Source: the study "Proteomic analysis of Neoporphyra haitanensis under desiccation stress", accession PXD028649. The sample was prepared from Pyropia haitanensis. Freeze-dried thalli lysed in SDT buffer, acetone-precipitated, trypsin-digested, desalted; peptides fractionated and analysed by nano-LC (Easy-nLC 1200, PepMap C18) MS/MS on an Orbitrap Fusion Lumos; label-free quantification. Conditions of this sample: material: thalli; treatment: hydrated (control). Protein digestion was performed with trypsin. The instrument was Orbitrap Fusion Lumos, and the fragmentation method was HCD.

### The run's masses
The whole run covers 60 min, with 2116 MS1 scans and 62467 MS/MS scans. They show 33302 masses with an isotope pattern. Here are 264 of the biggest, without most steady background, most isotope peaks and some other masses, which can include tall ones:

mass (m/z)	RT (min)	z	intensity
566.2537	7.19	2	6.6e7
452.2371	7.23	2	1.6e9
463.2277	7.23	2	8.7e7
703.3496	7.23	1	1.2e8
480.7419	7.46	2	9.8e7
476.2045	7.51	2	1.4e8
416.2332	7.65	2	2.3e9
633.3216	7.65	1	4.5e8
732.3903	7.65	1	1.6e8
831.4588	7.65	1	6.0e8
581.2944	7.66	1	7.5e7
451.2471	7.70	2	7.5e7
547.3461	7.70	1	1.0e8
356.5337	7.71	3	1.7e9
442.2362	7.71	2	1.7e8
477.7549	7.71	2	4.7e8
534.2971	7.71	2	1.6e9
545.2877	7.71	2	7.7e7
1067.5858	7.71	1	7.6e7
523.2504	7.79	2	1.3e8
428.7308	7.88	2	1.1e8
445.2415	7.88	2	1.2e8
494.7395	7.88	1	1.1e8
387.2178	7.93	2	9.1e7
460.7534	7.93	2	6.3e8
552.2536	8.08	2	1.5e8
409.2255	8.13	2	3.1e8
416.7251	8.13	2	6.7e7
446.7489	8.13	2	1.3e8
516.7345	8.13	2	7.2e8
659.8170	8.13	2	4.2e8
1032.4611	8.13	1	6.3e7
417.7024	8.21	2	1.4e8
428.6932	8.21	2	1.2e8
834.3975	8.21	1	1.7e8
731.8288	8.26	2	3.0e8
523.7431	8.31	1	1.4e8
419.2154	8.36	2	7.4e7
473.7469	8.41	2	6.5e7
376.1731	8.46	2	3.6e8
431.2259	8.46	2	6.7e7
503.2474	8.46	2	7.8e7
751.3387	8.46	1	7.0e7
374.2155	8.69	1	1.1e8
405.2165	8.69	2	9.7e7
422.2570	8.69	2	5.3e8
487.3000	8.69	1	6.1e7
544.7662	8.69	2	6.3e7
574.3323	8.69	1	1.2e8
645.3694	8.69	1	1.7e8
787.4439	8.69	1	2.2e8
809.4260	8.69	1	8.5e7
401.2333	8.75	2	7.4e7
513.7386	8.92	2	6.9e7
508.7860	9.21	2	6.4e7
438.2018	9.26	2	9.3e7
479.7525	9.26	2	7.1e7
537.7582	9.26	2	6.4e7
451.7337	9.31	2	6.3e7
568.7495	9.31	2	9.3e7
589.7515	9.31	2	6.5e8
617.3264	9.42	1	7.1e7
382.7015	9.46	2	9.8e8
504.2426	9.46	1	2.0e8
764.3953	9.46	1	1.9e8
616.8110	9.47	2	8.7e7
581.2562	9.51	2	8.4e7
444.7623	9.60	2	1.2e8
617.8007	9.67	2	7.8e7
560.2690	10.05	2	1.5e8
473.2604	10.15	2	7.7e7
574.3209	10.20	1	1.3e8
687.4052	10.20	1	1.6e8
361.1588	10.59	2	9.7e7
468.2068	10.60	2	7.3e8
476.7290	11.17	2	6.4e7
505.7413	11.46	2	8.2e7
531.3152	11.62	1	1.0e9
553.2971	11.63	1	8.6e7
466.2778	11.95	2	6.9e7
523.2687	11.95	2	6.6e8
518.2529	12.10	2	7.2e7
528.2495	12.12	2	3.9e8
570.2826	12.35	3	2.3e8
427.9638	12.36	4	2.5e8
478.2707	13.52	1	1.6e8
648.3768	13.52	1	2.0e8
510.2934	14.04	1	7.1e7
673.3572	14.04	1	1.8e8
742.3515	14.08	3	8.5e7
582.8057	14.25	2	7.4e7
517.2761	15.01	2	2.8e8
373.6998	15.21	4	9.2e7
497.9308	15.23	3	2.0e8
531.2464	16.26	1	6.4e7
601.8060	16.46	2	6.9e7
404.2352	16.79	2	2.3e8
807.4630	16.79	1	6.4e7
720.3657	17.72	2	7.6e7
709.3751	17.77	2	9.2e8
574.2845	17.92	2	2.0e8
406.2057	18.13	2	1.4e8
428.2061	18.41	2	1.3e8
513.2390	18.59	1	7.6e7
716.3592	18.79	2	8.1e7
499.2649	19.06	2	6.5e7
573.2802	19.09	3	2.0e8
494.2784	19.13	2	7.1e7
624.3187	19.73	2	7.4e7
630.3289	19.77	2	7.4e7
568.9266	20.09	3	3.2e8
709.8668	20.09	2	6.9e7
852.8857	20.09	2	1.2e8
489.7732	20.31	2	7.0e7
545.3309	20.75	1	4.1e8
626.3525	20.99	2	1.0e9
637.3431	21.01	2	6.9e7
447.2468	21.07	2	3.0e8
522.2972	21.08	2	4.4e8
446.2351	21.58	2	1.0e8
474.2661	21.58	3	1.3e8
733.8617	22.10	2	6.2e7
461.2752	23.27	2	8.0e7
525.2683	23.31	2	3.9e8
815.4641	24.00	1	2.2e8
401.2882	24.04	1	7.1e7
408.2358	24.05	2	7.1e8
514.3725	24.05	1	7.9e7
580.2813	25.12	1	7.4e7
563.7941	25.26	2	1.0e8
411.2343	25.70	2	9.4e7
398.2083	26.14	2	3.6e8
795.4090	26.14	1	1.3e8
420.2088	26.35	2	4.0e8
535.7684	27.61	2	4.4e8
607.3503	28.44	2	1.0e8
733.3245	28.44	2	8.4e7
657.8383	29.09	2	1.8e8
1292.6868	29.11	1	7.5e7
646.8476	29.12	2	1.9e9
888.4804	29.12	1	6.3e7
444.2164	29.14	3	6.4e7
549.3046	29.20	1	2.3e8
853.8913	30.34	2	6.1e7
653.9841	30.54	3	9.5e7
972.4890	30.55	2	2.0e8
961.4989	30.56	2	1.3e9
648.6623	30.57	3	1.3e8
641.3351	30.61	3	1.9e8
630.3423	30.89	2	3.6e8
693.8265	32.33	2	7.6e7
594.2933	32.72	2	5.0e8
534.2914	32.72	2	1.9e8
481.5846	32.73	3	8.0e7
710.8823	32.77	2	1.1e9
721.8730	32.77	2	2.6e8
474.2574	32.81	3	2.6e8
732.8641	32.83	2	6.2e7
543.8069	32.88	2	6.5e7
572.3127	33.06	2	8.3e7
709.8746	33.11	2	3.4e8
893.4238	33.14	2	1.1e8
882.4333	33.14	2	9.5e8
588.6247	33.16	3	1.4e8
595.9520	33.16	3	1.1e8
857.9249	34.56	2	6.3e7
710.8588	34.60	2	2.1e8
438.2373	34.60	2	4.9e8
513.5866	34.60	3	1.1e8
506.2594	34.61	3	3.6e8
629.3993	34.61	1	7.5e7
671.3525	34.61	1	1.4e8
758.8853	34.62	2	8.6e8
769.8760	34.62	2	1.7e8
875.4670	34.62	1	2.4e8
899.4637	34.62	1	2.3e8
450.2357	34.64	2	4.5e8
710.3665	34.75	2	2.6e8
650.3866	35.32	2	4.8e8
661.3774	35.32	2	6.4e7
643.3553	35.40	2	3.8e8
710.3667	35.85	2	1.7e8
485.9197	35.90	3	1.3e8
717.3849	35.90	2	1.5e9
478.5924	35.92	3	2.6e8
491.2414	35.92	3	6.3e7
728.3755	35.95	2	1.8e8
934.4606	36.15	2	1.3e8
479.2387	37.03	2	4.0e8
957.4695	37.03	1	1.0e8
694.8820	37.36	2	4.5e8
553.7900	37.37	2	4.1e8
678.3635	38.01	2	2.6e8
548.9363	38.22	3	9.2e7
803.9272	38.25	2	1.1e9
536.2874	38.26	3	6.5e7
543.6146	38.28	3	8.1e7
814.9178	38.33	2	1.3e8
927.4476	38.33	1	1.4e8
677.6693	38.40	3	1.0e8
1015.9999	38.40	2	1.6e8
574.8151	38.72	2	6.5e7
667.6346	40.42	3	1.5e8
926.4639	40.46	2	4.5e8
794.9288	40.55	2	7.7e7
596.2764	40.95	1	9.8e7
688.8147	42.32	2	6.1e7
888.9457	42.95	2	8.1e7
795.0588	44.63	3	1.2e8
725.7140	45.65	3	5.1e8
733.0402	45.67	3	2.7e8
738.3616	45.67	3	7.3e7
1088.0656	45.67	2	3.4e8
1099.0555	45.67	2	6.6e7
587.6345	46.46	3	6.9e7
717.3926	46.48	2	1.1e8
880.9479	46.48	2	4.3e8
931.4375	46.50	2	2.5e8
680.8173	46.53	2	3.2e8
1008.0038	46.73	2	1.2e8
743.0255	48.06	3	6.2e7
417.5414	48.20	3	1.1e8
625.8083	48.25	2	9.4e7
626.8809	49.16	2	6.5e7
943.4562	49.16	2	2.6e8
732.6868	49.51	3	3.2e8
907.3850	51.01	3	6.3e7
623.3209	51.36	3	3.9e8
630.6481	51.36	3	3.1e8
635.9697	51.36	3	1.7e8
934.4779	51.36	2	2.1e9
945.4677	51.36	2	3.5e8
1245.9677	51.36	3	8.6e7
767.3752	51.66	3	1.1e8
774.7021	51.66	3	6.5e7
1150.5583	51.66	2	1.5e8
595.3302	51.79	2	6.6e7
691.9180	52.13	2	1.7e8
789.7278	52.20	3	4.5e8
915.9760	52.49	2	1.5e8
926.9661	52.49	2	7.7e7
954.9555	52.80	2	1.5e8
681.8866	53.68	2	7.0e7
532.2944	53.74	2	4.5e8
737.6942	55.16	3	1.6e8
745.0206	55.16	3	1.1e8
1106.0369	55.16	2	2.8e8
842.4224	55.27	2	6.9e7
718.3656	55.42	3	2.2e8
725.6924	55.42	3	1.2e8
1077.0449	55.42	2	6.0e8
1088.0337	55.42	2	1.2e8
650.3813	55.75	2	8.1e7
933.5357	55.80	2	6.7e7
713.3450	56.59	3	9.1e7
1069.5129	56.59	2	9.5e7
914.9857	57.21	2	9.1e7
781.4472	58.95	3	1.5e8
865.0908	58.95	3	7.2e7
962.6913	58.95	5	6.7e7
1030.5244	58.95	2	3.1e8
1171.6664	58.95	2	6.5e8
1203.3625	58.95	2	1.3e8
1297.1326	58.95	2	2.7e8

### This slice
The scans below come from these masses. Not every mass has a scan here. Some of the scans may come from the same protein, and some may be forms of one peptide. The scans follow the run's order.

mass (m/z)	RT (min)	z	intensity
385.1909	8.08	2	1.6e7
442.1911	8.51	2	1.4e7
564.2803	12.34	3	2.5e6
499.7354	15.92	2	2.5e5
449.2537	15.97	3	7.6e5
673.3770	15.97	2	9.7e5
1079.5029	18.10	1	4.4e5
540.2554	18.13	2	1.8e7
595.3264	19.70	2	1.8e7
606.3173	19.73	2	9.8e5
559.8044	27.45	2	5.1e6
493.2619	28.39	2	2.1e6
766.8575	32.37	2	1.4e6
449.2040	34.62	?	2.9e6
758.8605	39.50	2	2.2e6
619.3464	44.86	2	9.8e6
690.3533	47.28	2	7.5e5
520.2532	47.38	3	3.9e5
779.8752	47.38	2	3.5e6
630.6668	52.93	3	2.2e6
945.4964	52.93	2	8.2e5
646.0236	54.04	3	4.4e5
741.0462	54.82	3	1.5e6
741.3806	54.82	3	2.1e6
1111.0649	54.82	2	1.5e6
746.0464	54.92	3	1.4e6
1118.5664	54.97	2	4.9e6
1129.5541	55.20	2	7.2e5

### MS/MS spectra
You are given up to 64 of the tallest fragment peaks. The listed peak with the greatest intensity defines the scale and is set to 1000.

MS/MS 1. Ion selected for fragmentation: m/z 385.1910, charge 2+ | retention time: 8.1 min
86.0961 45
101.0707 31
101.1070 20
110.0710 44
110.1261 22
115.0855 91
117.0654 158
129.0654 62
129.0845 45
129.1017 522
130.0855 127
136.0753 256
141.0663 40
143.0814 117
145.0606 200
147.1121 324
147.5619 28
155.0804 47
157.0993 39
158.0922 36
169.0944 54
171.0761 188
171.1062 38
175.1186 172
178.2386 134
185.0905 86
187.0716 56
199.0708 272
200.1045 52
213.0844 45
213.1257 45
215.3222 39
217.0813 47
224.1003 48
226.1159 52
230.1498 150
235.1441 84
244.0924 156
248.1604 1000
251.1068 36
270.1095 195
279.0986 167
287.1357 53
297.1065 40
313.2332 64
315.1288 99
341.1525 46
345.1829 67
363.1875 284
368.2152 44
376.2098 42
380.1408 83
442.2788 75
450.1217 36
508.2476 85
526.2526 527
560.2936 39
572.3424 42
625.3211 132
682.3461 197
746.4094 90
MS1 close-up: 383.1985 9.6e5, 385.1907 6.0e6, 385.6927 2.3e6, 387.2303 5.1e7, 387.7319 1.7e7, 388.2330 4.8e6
Match: SGVYDTK (0.99)
Annotated peaks: imm(K) = 101.1070 | a2 = 117.0654 | y1-H2O = 129.1017 | y1-NH3 = 130.0855 | imm(Y) = 136.0753 | b2 = 145.0606 | y1 = 147.1121 | int. DT-H2O = 199.0708 | int. DT = 217.0813 | b3-H2O = 226.1159 | y2-H2O = 230.1498 | y2 = 248.1604 | int. YD = 279.0986 | y3-H2O = 345.1829 | y3 = 363.1875 | y4-H2O = 508.2476 | y4 = 526.2526 | y5 = 625.3211 | y6 = 682.3461

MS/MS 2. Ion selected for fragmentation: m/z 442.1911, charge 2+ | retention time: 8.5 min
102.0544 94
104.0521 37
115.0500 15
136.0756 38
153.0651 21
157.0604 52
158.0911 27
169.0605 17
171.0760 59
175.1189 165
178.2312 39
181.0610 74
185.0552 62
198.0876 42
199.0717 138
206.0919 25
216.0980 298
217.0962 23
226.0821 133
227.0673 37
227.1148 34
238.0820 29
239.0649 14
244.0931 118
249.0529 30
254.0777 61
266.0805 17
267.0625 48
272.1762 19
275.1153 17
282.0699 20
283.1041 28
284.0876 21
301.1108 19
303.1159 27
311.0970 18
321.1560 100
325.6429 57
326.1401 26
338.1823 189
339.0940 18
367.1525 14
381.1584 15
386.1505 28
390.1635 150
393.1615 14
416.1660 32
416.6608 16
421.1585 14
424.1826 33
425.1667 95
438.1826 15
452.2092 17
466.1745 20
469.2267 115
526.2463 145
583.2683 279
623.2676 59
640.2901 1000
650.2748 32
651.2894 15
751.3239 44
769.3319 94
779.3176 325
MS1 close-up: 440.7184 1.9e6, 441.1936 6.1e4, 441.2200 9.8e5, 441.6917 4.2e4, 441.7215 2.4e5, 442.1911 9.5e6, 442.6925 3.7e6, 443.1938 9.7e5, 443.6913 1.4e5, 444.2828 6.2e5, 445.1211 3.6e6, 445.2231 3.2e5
Match: NEGGGM(ox)FR (0.99)
Annotated peaks: imm(E) = 102.0544 | imm(M) = 104.0521 | int. GG = 115.0500 | y1-NH3 = 158.0911 | y1 = 175.1189 | a2 = 216.0980 | b2-H2O = 226.0821 | b2-NH3 = 227.0673 | b2 = 244.0931 | b3-H2O = 283.1041 | b3-NH3 = 284.0876 | b3 = 301.1108 | y3 = 469.2267 | y4 = 526.2463 | y5 = 583.2683 | y6-NH3 = 623.2676 | y6 = 640.2901 | y7-H2O = 751.3239 | y7 = 769.3319

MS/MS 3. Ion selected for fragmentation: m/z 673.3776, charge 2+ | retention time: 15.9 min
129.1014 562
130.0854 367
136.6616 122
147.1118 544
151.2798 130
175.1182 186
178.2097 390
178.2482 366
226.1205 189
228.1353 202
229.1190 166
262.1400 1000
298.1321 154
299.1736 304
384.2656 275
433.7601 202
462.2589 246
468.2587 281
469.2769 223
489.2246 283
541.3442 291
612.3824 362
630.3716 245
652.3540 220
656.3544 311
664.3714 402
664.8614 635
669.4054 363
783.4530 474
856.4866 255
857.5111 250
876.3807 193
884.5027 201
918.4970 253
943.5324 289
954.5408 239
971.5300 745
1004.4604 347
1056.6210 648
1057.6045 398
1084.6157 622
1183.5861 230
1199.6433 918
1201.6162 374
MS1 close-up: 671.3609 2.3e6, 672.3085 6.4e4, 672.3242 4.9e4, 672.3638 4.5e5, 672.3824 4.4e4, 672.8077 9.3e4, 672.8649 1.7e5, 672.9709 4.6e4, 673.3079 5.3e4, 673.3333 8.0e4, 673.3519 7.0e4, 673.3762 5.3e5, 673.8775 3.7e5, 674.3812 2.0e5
Match: RLGTIAGNTSLDK (0.99)
Annotated peaks: y1-H2O = 129.1014 | y1-NH3 = 130.0854 | y1 = 147.1118 | int. LD = 229.1190 | y2 = 262.1400 | y4 = 462.2589 | b5 = 541.3442 | b6 = 612.3824 | prec-H2O++ = 664.3714 | prec-NH3++ = 664.8614 | b7 = 669.4054 | b8 = 783.4530 | b9 = 884.5027 | y9 = 918.4970 | a10 = 943.5324 | b10 = 971.5300 | a11 = 1056.6210 | b11 = 1084.6157 | b12 = 1199.6433

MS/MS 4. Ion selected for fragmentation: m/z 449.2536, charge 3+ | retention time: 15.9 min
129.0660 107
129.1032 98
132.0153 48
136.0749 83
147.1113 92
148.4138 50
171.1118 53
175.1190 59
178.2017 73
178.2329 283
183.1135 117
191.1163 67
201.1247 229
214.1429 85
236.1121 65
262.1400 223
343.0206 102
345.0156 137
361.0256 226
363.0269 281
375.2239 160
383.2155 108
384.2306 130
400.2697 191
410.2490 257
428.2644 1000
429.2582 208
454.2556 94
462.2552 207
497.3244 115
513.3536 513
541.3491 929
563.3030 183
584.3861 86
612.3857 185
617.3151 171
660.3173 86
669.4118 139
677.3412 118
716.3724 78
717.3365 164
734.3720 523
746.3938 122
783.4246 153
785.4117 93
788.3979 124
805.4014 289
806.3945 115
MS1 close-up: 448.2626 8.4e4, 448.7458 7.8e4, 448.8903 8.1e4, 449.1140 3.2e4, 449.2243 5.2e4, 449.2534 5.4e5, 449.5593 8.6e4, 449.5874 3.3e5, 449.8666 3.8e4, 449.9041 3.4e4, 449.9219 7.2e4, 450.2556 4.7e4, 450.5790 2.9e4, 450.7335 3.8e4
The same neutral mass as scan 3, in a different charge state and at about the same time. The peaks in common include scan 3's b5, b6, b7, y1, y2 and y4.
Match: RLGTIAGNTSLDK (0.99)
Annotated peaks: int. AG = 129.0660 | y1-H2O = 129.1032 | y1 = 147.1113 | int. LG = 171.1118 | int. SL-H2O = 183.1135 | int. SL = 201.1247 | y2 = 262.1400 | y3 = 375.2239 | b8-H2O++ = 383.2155 | a4 = 400.2697 | b4-H2O = 410.2490 | b4 = 428.2644 | y4 = 462.2552 | a5 = 513.3536 | b5 = 541.3491 | y5 = 563.3030 | a6 = 584.3861 | b6 = 612.3857 | y6-NH3 = 660.3173 | b7 = 669.4118 | y6 = 677.3412 | y7-NH3 = 717.3365 | y7 = 734.3720 | y8 = 805.4014

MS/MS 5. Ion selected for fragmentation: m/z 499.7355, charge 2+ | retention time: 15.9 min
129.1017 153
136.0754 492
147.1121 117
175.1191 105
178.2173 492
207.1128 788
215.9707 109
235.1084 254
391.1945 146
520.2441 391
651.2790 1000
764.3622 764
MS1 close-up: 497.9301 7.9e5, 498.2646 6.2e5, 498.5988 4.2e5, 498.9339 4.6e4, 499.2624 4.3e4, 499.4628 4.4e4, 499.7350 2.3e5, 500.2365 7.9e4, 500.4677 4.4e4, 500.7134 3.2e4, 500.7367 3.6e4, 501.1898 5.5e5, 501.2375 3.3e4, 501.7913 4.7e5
Match: AYIMESER (0.99)
Annotated peaks: imm(Y) = 136.0754 | y1 = 175.1191 | a2 = 207.1128 | b2 = 235.1084 | y3 = 391.1945 | y5 = 651.2790 | y6 = 764.3622

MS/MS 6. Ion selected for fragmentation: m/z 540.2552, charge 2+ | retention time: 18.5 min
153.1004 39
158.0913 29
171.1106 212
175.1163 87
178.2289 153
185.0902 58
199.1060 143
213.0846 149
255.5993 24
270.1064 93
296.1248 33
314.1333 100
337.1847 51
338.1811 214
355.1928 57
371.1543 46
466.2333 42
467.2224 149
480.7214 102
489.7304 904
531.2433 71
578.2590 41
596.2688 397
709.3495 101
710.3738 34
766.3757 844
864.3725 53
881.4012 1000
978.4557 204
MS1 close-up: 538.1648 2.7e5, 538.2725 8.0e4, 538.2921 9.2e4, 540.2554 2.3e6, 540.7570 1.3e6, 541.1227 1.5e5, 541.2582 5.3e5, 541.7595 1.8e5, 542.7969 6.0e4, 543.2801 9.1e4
Match: TPDGLEEYR (0.99)
Annotated peaks: y1-NH3 = 158.0913 | a2 = 171.1106 | y1 = 175.1163 | int. PD-CO = 185.0902 | b2 = 199.1060 | int. PD = 213.0846 | int. PDG = 270.1064 | b3-H2O = 296.1248 | b3 = 314.1333 | y2 = 338.1811 | b4 = 371.1543 | b5-H2O = 466.2333 | y3 = 467.2224 | y8-H2O++ = 480.7214 | y8++ = 489.7304 | prec-H2O++ = 531.2433 | y4-H2O = 578.2590 | y4 = 596.2688 | y5 = 709.3495 | y6 = 766.3757 | y7-NH3 = 864.3725 | y7 = 881.4012 | y8 = 978.4557

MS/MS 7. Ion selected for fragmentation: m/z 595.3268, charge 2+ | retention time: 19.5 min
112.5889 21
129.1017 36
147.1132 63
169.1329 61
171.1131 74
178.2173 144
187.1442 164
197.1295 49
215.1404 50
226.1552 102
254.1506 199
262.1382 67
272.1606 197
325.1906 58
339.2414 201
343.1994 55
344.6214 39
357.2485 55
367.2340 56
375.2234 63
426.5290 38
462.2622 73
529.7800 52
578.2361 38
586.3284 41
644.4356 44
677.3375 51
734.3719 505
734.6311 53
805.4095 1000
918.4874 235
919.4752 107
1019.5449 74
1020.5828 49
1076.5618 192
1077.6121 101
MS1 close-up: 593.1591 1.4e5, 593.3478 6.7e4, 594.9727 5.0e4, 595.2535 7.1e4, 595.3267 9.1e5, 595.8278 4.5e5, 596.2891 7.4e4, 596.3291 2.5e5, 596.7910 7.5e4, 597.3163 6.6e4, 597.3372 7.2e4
Relative to scan 4, this peptide measures about 156.10 Da lighter. Recurring here: scan 4's y1, y2, y3, y4, y6, y7 and y8. Moved by the same mass: that scan's b4 to 272.1606 (b3 here).
Match: LGTIAGNTSLDK (0.99)
Annotated peaks: y1-H2O = 129.1017 | y1 = 147.1132 | b2 = 171.1131 | int. TI-CO = 187.1442 | int. TI-H2O = 197.1295 | int. TI = 215.1404 | b3-H2O = 254.1506 | y2 = 262.1382 | b3 = 272.1606 | int. GTIA = 343.1994 | b4-H2O = 367.2340 | y3 = 375.2234 | y4 = 462.2622 | y11-H2O++ = 529.7800 | prec-H2O++ = 586.3284 | y6 = 677.3375 | y7 = 734.3719 | y8 = 805.4095 | y9 = 918.4874 | y10 = 1019.5449 | y11 = 1076.5618

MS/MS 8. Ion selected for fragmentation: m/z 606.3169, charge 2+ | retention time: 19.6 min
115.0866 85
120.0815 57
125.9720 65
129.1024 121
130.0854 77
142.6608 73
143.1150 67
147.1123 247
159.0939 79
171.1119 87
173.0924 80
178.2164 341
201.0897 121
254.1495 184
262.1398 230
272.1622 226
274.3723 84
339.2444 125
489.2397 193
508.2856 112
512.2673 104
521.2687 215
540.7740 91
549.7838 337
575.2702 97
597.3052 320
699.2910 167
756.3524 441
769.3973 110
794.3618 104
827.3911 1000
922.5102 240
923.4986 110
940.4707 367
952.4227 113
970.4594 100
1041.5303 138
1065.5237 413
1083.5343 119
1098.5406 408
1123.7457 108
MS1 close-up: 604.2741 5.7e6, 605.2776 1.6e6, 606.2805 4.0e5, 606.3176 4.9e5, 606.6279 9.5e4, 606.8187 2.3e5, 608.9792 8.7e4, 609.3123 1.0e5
Relative to scan 7, this peptide measures about 21.98 Da heavier. Recurring here: that scan's b2, b3 and y1. Moved by the same mass: that scan's y7 to 756.3524, y8 to 827.3911, y9 to 940.4707, y10 to 1041.5303, y11 to 1098.5406.
Match: LGTIAGNTSLDK + a sodium ion in place of a proton (+21.982 Da) (site open) (0.90)
Annotated peaks: y1-H2O = 129.1024 | y1-NH3 = 130.0854 | y1 = 147.1123 | b2 = 171.1119 | b3-H2O = 254.1495 | b3 = 272.1622 | y10-H2O++ = 512.2673 | y10++ = 521.2687 | y11-H2O++ = 540.7740 | y11++ = 549.7838 | prec-H2O++ = 597.3052 | y7 = 756.3524 | y8 = 827.3911 | y9 = 940.4707 | y10 = 1041.5303 | b11 = 1065.5237 | y11 = 1098.5406

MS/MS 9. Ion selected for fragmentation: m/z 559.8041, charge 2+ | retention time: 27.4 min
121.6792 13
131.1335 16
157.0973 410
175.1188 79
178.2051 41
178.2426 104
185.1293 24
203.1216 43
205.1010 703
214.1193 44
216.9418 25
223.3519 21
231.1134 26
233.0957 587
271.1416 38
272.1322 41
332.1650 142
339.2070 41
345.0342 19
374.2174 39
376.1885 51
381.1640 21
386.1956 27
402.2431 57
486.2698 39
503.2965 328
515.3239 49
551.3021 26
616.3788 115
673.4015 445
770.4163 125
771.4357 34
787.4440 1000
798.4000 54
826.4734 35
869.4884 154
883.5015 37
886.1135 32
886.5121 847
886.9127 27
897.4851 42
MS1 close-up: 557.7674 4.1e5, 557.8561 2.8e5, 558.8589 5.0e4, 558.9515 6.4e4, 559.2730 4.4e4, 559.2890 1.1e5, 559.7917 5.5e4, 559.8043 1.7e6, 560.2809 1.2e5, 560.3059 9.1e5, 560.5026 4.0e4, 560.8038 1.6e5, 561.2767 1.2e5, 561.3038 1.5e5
Match: TMVNGITLNR (0.99)
Annotated peaks: y1 = 175.1188 | a2 = 205.1010 | int. VN = 214.1193 | b2 = 233.0957 | int. VNG = 271.1416 | y2-NH3 = 272.1322 | b3 = 332.1650 | y3 = 402.2431 | y4-NH3 = 486.2698 | y4 = 503.2965 | y5 = 616.3788 | y6 = 673.4015 | y7-NH3 = 770.4163 | y7 = 787.4440 | y8-NH3 = 869.4884 | y8 = 886.5121

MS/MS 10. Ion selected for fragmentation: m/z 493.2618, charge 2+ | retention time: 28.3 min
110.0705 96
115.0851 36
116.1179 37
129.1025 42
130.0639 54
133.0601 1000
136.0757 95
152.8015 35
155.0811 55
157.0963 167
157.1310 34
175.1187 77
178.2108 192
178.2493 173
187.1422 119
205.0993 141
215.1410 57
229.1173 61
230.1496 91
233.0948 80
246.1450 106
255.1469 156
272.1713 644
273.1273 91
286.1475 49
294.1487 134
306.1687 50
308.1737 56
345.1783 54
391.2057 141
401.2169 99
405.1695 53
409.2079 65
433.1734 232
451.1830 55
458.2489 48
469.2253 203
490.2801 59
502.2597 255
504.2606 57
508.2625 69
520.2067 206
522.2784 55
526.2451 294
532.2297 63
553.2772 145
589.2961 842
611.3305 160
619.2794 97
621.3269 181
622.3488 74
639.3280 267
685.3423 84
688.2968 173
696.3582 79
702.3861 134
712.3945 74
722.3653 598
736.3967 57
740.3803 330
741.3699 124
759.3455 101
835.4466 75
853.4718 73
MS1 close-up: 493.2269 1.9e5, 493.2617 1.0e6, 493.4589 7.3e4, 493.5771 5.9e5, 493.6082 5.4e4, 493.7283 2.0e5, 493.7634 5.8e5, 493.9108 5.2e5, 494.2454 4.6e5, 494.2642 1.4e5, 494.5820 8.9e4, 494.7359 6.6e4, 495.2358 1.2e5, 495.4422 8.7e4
Match: TMVHGITLN (0.99)
Annotated peaks: imm(H) = 110.0705 | y1 = 133.0601 | a2 = 205.0993 | y2-NH3 = 229.1173 | b2 = 233.0948 | y2 = 246.1450 | int. HGI = 308.1737 | b4 = 469.2253 | b5 = 526.2451 | a6 = 611.3305 | b6-H2O = 621.3269 | b6 = 639.3280 | b7-H2O = 722.3653 | y7-NH3 = 736.3967 | b7 = 740.3803 | b8-H2O = 835.4466 | b8 = 853.4718

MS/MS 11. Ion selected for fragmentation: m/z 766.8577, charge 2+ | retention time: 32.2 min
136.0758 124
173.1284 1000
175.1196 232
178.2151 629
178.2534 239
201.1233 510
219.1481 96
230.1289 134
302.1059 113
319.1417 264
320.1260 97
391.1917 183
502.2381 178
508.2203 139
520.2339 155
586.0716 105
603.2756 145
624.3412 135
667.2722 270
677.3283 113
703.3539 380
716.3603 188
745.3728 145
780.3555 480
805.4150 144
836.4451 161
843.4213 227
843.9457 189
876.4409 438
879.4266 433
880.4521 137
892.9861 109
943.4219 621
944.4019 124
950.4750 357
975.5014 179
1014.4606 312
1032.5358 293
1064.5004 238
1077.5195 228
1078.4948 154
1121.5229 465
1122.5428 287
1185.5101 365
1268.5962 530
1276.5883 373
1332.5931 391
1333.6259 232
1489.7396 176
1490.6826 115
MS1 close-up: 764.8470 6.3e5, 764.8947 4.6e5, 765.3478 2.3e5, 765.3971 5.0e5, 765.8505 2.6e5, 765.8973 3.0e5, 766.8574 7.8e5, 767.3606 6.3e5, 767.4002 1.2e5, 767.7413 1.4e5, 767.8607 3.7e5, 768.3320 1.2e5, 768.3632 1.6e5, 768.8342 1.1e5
Compared with scan 5, the neutral mass is about 534.24 Da heavier. The peaks in common include scan 5's y1 and y3. Shifted by that mass: that scan's y5 to 1185.5101 (y10 here).
Match: TVFGNAYIM(ox)ESER (0.99)
Annotated peaks: imm(Y) = 136.0758 | a2 = 173.1284 | y1 = 175.1196 | b2 = 201.1233 | int. FGN = 319.1417 | y3 = 391.1917 | b5-NH3 = 502.2381 | y4 = 520.2339 | y5-CH4SO = 603.2756 | y5 = 667.2722 | y6-CH4SO = 716.3603 | y6 = 780.3555 | y7-CH4SO = 879.4266 | y7 = 943.4219 | y8 = 1014.4606 | y9-CH4SO = 1064.5004 | y10-CH4SO = 1121.5229 | y10 = 1185.5101 | y11-CH4SO = 1268.5962 | y11 = 1332.5931

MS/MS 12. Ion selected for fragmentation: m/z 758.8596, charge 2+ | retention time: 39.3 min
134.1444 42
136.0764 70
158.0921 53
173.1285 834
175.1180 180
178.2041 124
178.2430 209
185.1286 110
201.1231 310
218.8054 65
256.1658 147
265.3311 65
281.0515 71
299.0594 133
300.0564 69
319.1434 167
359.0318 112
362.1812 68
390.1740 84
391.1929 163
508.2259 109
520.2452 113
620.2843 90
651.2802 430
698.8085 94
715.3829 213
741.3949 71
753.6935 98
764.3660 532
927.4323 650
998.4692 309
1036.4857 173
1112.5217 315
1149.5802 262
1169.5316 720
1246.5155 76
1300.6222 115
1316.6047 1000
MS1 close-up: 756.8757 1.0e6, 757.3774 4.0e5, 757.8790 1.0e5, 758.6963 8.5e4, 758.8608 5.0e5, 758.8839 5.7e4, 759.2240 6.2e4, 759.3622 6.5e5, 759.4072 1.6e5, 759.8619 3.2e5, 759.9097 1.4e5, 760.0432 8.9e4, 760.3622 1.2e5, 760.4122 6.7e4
Compared with scan 11, this peptide measures about 16.00 Da lighter. The peaks in common include that scan's b2, y1, y3 and y4. Moved by the same mass: that scan's y5 to 651.2802, y6 to 764.3660, y7 to 927.4323, y8 to 998.4692, y10 to 1169.5316.
Match: TVFGNAYIMESER (0.99)
Annotated peaks: imm(Y) = 136.0764 | y1-NH3 = 158.0921 | a2 = 173.1285 | y1 = 175.1180 | b2 = 201.1231 | int. FGN = 319.1434 | y3 = 391.1929 | y4 = 520.2452 | y5 = 651.2802 | y6 = 764.3660 | y7 = 927.4323 | y8 = 998.4692 | y9 = 1112.5217 | y10 = 1169.5316 | y11 = 1316.6047

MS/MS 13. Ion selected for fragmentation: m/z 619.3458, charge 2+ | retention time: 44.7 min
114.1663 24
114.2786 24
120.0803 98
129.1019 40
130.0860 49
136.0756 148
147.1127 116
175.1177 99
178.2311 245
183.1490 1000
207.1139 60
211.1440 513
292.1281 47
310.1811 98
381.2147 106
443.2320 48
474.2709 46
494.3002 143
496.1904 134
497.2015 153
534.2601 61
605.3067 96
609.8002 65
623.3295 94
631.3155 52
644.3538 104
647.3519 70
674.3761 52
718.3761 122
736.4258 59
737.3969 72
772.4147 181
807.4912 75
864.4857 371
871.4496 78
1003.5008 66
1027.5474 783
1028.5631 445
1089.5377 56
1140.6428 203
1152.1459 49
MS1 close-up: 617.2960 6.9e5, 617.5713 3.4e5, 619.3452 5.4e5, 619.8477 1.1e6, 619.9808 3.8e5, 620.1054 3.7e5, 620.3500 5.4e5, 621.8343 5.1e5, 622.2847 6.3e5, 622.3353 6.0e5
Match: PLYGAIELAYK (0.99)
Annotated peaks: y1-H2O = 129.1019 | y1-NH3 = 130.0860 | imm(Y) = 136.0756 | y1 = 147.1127 | a2 = 183.1490 | b2 = 211.1440 | int. YGA = 292.1281 | y2 = 310.1811 | y3 = 381.2147 | y4 = 494.3002 | y5 = 623.3295 | y6 = 736.4258 | y8 = 864.4857 | y9 = 1027.5474 | y10 = 1140.6428

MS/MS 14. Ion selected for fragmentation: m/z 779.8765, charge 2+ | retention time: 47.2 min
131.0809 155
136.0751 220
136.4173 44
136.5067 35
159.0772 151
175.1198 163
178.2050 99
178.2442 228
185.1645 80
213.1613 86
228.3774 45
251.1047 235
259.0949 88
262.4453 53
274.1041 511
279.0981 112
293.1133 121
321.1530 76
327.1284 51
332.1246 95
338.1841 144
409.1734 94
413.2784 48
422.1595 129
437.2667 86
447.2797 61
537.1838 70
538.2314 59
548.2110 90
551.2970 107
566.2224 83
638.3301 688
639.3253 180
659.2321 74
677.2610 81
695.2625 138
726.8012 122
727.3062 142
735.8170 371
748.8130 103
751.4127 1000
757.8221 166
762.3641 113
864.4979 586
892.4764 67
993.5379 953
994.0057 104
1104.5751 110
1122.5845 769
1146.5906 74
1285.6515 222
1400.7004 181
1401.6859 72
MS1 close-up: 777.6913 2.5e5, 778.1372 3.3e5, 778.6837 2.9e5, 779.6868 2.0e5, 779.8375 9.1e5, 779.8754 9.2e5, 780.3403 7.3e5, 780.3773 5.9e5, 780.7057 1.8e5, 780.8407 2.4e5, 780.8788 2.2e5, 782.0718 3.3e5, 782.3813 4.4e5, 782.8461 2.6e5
Match: SADYEEIISNVYR (0.99)
Annotated peaks: a2 = 131.0809 | imm(Y) = 136.0751 | b2 = 159.0772 | y1 = 175.1198 | int. DY-CO = 251.1047 | int. EE = 259.0949 | b3 = 274.1041 | int. DY = 279.0981 | int. YE = 293.1133 | y2 = 338.1841 | int. YEE = 422.1595 | int. DYEE = 537.1838 | y4 = 551.2970 | y5 = 638.3301 | y6 = 751.4127 | y7 = 864.4979 | y8 = 993.5379 | y9-H2O = 1104.5751 | y9 = 1122.5845 | y10 = 1285.6515

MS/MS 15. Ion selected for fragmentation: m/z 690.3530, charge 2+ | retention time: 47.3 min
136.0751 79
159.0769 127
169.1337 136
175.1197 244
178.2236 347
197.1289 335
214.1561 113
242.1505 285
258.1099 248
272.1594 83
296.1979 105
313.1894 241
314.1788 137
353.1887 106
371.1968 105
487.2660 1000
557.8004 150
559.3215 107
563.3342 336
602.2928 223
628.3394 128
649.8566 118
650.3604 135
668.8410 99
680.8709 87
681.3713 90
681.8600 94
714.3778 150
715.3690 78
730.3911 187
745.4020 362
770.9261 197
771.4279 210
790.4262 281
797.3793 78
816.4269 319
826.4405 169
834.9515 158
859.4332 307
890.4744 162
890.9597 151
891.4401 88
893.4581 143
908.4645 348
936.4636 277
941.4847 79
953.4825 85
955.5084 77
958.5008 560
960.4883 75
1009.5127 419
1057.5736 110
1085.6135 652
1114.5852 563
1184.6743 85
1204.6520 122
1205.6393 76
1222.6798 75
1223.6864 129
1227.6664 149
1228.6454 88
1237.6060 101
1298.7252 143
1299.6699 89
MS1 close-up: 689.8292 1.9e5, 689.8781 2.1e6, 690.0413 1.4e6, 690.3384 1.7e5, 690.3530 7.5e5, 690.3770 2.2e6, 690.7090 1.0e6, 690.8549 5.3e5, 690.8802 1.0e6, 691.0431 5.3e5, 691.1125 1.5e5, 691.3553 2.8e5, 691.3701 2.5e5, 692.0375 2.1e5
Match: AADLTYWELAAR (0.99)
Annotated peaks: imm(Y) = 136.0751 | y1 = 175.1197 | b3 = 258.1099 | b4 = 371.1968 | y5 = 559.3215 | y6 = 745.4020 | y7-NH3 = 891.4401 | y7 = 908.4645 | y8 = 1009.5127
Further peaks fit a co-eluting peptide: SALQQLEALGVVEKDPTGGR (3+, m/z 690.04): b2 = 159.0769 | b3 = 272.1594 | y5 = 487.2660 | y6 = 602.2928 | y7 = 730.3911 | y8 = 859.4332 | y9 = 958.5008 | y10 = 1057.5736 | y11 = 1114.5852 | y12 = 1227.6664

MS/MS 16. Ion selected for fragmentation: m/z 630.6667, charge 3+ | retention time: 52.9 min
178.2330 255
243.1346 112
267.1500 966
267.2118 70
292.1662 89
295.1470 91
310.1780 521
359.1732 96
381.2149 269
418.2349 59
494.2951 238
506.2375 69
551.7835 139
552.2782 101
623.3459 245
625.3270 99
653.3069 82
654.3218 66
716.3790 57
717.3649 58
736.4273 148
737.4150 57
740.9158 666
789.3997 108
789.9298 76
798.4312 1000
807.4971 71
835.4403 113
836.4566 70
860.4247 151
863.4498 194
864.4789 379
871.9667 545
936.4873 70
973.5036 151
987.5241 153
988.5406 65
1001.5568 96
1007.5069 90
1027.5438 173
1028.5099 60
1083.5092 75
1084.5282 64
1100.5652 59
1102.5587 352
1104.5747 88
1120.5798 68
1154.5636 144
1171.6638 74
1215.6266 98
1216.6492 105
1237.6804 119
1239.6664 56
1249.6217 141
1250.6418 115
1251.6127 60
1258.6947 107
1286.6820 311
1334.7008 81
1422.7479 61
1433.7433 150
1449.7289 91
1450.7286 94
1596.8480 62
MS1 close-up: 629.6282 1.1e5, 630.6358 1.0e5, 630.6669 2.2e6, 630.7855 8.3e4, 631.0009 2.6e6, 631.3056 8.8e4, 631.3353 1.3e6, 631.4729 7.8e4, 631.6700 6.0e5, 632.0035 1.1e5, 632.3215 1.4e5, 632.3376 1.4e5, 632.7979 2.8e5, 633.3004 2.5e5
Compared with scan 13, the neutral mass is about 652.30 Da heavier. The peaks in common include scan 13's y2, y3, y4, y6, y8 and y9. Shifted by that mass: scan 13's b2 to 863.4498 (b7 here).
Match: FFDSRPLYGAIELAYK (0.99)
Annotated peaks: int. IE = 243.1346 | a2 = 267.1500 | y2-H2O = 292.1662 | b2 = 295.1470 | y2 = 310.1780 | y3 = 381.2149 | y4 = 494.2951 | int. FDSR = 506.2375 | y5 = 623.3459 | b11-H2O++ = 625.3270 | b5 = 653.3069 | y6 = 736.4273 | y13++ = 740.9158 | y14++ = 798.4312 | b7 = 863.4498 | y8 = 864.4789 | y15++ = 871.9667 | y9 = 1027.5438 | b9 = 1083.5092 | b10 = 1154.5636 | y11 = 1237.6804 | b11-H2O = 1249.6217 | b11-NH3 = 1250.6418

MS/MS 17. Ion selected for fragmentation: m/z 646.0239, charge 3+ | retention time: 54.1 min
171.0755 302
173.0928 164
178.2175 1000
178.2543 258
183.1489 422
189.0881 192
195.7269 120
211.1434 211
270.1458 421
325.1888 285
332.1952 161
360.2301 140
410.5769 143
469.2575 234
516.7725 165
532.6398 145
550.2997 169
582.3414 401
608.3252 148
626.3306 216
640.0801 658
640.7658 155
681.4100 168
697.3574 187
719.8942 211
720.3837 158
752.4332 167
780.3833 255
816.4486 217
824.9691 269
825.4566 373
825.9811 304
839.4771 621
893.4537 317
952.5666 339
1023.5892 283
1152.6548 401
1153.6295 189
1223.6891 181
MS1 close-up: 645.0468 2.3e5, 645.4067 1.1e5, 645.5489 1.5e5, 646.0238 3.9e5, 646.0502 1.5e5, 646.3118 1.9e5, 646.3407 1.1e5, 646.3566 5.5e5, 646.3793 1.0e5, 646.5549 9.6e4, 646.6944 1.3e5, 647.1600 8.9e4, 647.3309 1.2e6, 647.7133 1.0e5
Match: STVPINTAEAISAVLHGAGK (0.99)
Annotated peaks: b2-H2O = 171.0755 | int. TA = 173.0928 | b2 = 189.0881 | b3-H2O = 270.1458 | int. PIN = 325.1888 | y4 = 332.1952 | y5 = 469.2575 | y6 = 582.3414 | y7 = 681.4100 | y15++ = 719.8942 | y17-NH3++ = 816.4486 | y17++ = 824.9691 | y9 = 839.4771 | y10 = 952.5666 | y11 = 1023.5892 | y12 = 1152.6548 | y13 = 1223.6891

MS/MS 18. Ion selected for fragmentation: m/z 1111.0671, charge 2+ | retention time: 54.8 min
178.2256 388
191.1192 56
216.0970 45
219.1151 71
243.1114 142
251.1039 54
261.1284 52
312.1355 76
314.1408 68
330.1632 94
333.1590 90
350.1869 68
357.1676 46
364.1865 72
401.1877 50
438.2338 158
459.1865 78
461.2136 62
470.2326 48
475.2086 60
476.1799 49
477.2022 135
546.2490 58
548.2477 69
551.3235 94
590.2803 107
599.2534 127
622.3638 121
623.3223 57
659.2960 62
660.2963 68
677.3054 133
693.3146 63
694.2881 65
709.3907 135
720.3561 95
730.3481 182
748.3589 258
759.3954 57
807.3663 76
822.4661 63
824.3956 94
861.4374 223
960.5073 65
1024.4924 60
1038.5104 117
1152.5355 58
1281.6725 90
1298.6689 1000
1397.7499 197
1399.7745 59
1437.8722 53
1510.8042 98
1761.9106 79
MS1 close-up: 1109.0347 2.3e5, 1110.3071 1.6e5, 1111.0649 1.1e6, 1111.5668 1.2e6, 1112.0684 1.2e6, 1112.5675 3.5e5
Match: FPSQSYLVPYSELSAIYQK via the M+1 peak (0.75); FPSQ(deam)SYLVPYSELSAIYQK (0.15)
A deamidated peptide is hard to tell from a heavier isotope of the unmodified one.
Annotated peaks for the leading candidate: int. SYL = 364.1865 | y3 = 438.2338 | int. PYSE = 477.2022 | y4 = 551.3235 | int. PYSEL = 590.2803 | y5 = 622.3638 | y6 = 709.3907 | y7 = 822.4661 | y11 = 1298.6689 | y12 = 1397.7499 | y13 = 1510.8042

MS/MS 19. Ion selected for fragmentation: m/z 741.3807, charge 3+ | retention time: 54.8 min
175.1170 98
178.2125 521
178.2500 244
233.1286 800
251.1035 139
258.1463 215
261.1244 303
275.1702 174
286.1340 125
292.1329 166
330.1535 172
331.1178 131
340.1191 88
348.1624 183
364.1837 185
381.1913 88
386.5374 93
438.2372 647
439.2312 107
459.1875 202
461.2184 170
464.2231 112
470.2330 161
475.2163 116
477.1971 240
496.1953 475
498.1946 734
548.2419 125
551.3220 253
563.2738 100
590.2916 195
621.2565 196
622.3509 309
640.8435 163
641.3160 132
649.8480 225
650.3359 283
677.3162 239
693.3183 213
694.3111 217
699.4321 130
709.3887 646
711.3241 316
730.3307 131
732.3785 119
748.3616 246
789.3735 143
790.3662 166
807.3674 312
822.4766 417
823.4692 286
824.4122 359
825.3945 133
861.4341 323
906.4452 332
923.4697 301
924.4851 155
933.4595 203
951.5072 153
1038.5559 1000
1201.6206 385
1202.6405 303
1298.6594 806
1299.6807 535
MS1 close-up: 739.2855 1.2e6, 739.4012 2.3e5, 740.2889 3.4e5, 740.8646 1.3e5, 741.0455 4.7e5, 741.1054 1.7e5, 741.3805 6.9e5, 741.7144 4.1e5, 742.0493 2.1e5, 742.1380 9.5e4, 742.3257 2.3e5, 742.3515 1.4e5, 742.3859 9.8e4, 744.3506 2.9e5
Match: FPSQSYLVPYSELSAIYQK via the M+2 peak (0.80); FPSQ(deam)SYLVPYSELSAIYQK via the M+1 peak (0.20)
A deamidated peptide is hard to tell from a heavier isotope of the unmodified one.
Annotated peaks for the leading candidate: y2-NH3 = 258.1463 | y2 = 275.1702 | y3 = 438.2372 | int. PYSE = 477.1971 | y4 = 551.3220 | y5 = 622.3509 | y11-NH3++ = 641.3160 | int. PYSELS = 677.3162 | y6 = 709.3887 | y7 = 822.4766 | y8 = 951.5072 | y9 = 1038.5559 | y10 = 1201.6206 | y11 = 1298.6594

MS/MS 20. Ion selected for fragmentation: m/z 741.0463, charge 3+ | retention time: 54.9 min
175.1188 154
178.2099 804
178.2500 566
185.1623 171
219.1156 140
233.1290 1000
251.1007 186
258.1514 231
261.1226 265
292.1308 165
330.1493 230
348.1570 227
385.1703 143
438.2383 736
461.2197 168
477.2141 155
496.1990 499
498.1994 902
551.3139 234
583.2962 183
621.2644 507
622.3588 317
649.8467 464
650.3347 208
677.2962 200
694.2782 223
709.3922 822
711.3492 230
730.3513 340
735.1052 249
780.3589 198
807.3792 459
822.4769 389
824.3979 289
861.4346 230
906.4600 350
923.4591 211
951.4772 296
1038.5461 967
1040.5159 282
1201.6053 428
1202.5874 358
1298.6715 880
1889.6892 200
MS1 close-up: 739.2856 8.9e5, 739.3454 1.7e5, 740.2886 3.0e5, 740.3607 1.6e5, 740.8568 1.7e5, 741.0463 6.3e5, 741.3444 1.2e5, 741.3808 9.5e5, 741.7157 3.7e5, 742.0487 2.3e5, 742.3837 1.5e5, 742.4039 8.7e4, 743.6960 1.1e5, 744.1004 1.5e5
Match: FPSQ(deam)SYLVPYSELSAIYQK (0.75); FPSQSYLVPYSELSAIYQK via the M+1 peak (0.15)
A deamidated peptide is hard to tell from a heavier isotope of the unmodified one.
Annotated peaks for the leading candidate: y2-NH3 = 258.1514 | int. PYS-H2O = 330.1493 | int. PYS = 348.1570 | y3 = 438.2383 | y4 = 551.3139 | y5 = 622.3588 | y11++ = 649.8467 | b6-NH3 = 694.2782 | y6 = 709.3922 | y7 = 822.4769 | b7 = 824.3979 | b8 = 923.4591 | y9 = 1038.5461 | y10 = 1201.6053 | y11 = 1298.6715

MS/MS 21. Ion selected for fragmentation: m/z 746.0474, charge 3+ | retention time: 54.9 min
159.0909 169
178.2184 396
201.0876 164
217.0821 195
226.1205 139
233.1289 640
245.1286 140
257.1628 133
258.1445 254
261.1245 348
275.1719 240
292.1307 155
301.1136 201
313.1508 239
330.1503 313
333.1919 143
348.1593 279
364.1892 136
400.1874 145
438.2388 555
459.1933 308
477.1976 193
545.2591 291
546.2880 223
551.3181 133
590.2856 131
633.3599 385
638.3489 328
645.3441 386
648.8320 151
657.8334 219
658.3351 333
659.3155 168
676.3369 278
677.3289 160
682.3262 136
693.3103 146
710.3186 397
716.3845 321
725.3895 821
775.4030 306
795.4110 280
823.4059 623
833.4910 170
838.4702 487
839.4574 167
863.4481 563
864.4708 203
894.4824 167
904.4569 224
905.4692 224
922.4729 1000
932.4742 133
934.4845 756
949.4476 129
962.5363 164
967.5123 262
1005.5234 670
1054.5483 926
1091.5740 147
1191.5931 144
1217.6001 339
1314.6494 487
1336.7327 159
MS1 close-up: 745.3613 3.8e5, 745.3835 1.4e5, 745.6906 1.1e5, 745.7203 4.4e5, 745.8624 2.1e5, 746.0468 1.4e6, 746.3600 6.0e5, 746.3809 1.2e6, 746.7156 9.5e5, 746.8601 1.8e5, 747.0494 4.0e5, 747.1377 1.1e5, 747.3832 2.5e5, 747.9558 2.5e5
Match: FPSQSYLVPYSELSSIYQK (0.99)
Annotated peaks: b2 = 245.1286 | y2-H2O = 257.1628 | y2-NH3 = 258.1445 | y2 = 275.1719 | int. PSQ = 313.1508 | int. PYS = 348.1593 | int. SYL = 364.1892 | y3 = 438.2388 | int. PYSE = 477.1976 | y4 = 551.3181 | int. PYSEL = 590.2856 | y5 = 638.3489 | y11-H2O++ = 648.8320 | y11++ = 657.8334 | y11++ iso1 = 658.3351 | int. PSQSYL = 676.3369 | a6 = 682.3262 | b6 = 710.3186 | y6 = 725.3895 | a7 = 795.4110 | b7 = 823.4059 | y7 = 838.4702 | b8-H2O = 904.4569 | b8 = 922.4729 | y8 = 967.5123 | y9 = 1054.5483 | y10 = 1217.6001 | y11 = 1314.6494

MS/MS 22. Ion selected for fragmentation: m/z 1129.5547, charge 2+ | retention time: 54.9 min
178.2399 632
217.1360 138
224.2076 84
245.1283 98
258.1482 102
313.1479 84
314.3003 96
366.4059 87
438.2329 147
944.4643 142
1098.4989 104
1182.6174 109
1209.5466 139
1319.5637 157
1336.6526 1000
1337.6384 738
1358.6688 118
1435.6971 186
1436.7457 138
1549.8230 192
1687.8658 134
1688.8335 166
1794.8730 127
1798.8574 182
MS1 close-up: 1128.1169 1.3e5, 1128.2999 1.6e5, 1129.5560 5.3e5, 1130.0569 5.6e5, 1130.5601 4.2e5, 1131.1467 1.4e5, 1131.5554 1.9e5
Match: FPSQSYLVPYSELSSIYQK with a sodium ion in place of a proton (+21.982 Da) (unlocalised) (0.40); something unlisted (0.60)
Annotated peaks: a2 = 217.1360 | b2 = 245.1283 | y2-NH3 = 258.1482 | int. PSQ = 313.1479 | y3 = 438.2329 | y11 = 1336.6526 | y12 = 1435.6971 | y15 = 1798.8574

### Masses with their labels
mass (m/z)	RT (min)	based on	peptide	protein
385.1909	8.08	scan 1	SGVYDTK	Uncharacterized protein (A0ACC3CDF9)
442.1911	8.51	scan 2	NEGGGM(ox)FR	Uncharacterized protein (A0ACC3CDF9)
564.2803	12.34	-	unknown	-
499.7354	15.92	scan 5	AYIMESER	Uncharacterized protein (A0ACC3CDF9)
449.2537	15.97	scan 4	RLGTIAGNTSLDK	Uncharacterized protein (A0ACC3CDF9)
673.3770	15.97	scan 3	RLGTIAGNTSLDK	Uncharacterized protein (A0ACC3CDF9)
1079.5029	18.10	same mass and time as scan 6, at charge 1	TPDGLEEYR	Uncharacterized protein (A0ACC3CDF9)
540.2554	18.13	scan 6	TPDGLEEYR	Uncharacterized protein (A0ACC3CDF9)
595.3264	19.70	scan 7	LGTIAGNTSLDK	Uncharacterized protein (A0ACC3CDF9)
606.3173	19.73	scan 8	LGTIAGNTSLDK, carrying a sodium ion in place of a proton (+21.982 Da) at an undetermined site	Uncharacterized protein (A0ACC3CDF9)
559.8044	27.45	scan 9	TMVNGITLNR	Uncharacterized protein (A0ACC3CDF9)
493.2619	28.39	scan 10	TMVHGITLN	a variant or close relative of Uncharacterized protein (A0ACC3CDF9)
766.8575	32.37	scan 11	TVFGNAYIM(ox)ESER	Uncharacterized protein (A0ACC3CDF9)
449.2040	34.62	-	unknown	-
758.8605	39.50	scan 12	TVFGNAYIMESER	Uncharacterized protein (A0ACC3CDF9)
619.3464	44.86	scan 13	PLYGAIELAYK	Uncharacterized protein (A0ACC3CDF9)
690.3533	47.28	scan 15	AADLTYWELAAR	Uncharacterized protein (A0ACC3C812)
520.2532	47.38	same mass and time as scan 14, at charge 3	SADYEEIISNVYR	Uncharacterized protein (A0ACC3CDF9)
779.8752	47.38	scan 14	SADYEEIISNVYR	Uncharacterized protein (A0ACC3CDF9)
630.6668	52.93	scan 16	FFDSRPLYGAIELAYK	Uncharacterized protein (A0ACC3CDF9)
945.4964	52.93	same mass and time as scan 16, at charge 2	FFDSRPLYGAIELAYK	Uncharacterized protein (A0ACC3CDF9)
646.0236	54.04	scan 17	STVPINTAEAISAVLHGAGK	Uncharacterized protein (A0ACC3C812)
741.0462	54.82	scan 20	FPSQ(deam)SYLVPYSELSAIYQK (uncertain)	a variant or close relative of Uncharacterized protein (A0ACC3CDF9)
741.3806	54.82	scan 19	FPSQSYLVPYSELSAIYQK via the M+2 peak (uncertain)	a variant or close relative of Uncharacterized protein (A0ACC3CDF9)
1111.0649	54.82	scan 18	FPSQSYLVPYSELSAIYQK via the M+1 peak (uncertain)	a variant or close relative of Uncharacterized protein (A0ACC3CDF9)
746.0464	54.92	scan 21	FPSQSYLVPYSELSSIYQK	Uncharacterized protein (A0ACC3CDF9)
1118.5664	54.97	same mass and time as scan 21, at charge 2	FPSQSYLVPYSELSSIYQK	Uncharacterized protein (A0ACC3CDF9)
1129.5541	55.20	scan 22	FPSQSYLVPYSELSSIYQK and a sodium ion in place of a proton (+21.982 Da), position not fixed by the fragments (only a guess)	Uncharacterized protein (A0ACC3CDF9), if the peptide is right

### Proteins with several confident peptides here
- Scans 1, 2, 3, 4, 5, 6, 7, 8, 9, 10, 11, 12, 13, 14, 16, 18, 19, 20 and 21: 14 peptides of Uncharacterized protein (I4F81_010315, A0ACC3CDF9, Pyropia yezoensis) or of its close relatives. Scan 22 may belong here too.
- Scans 15 and 17: 2 peptides of Uncharacterized protein (I4F81_008640, A0ACC3C812, Pyropia yezoensis). These scans cover residues 114-125 and 141-160 of its 482 residues.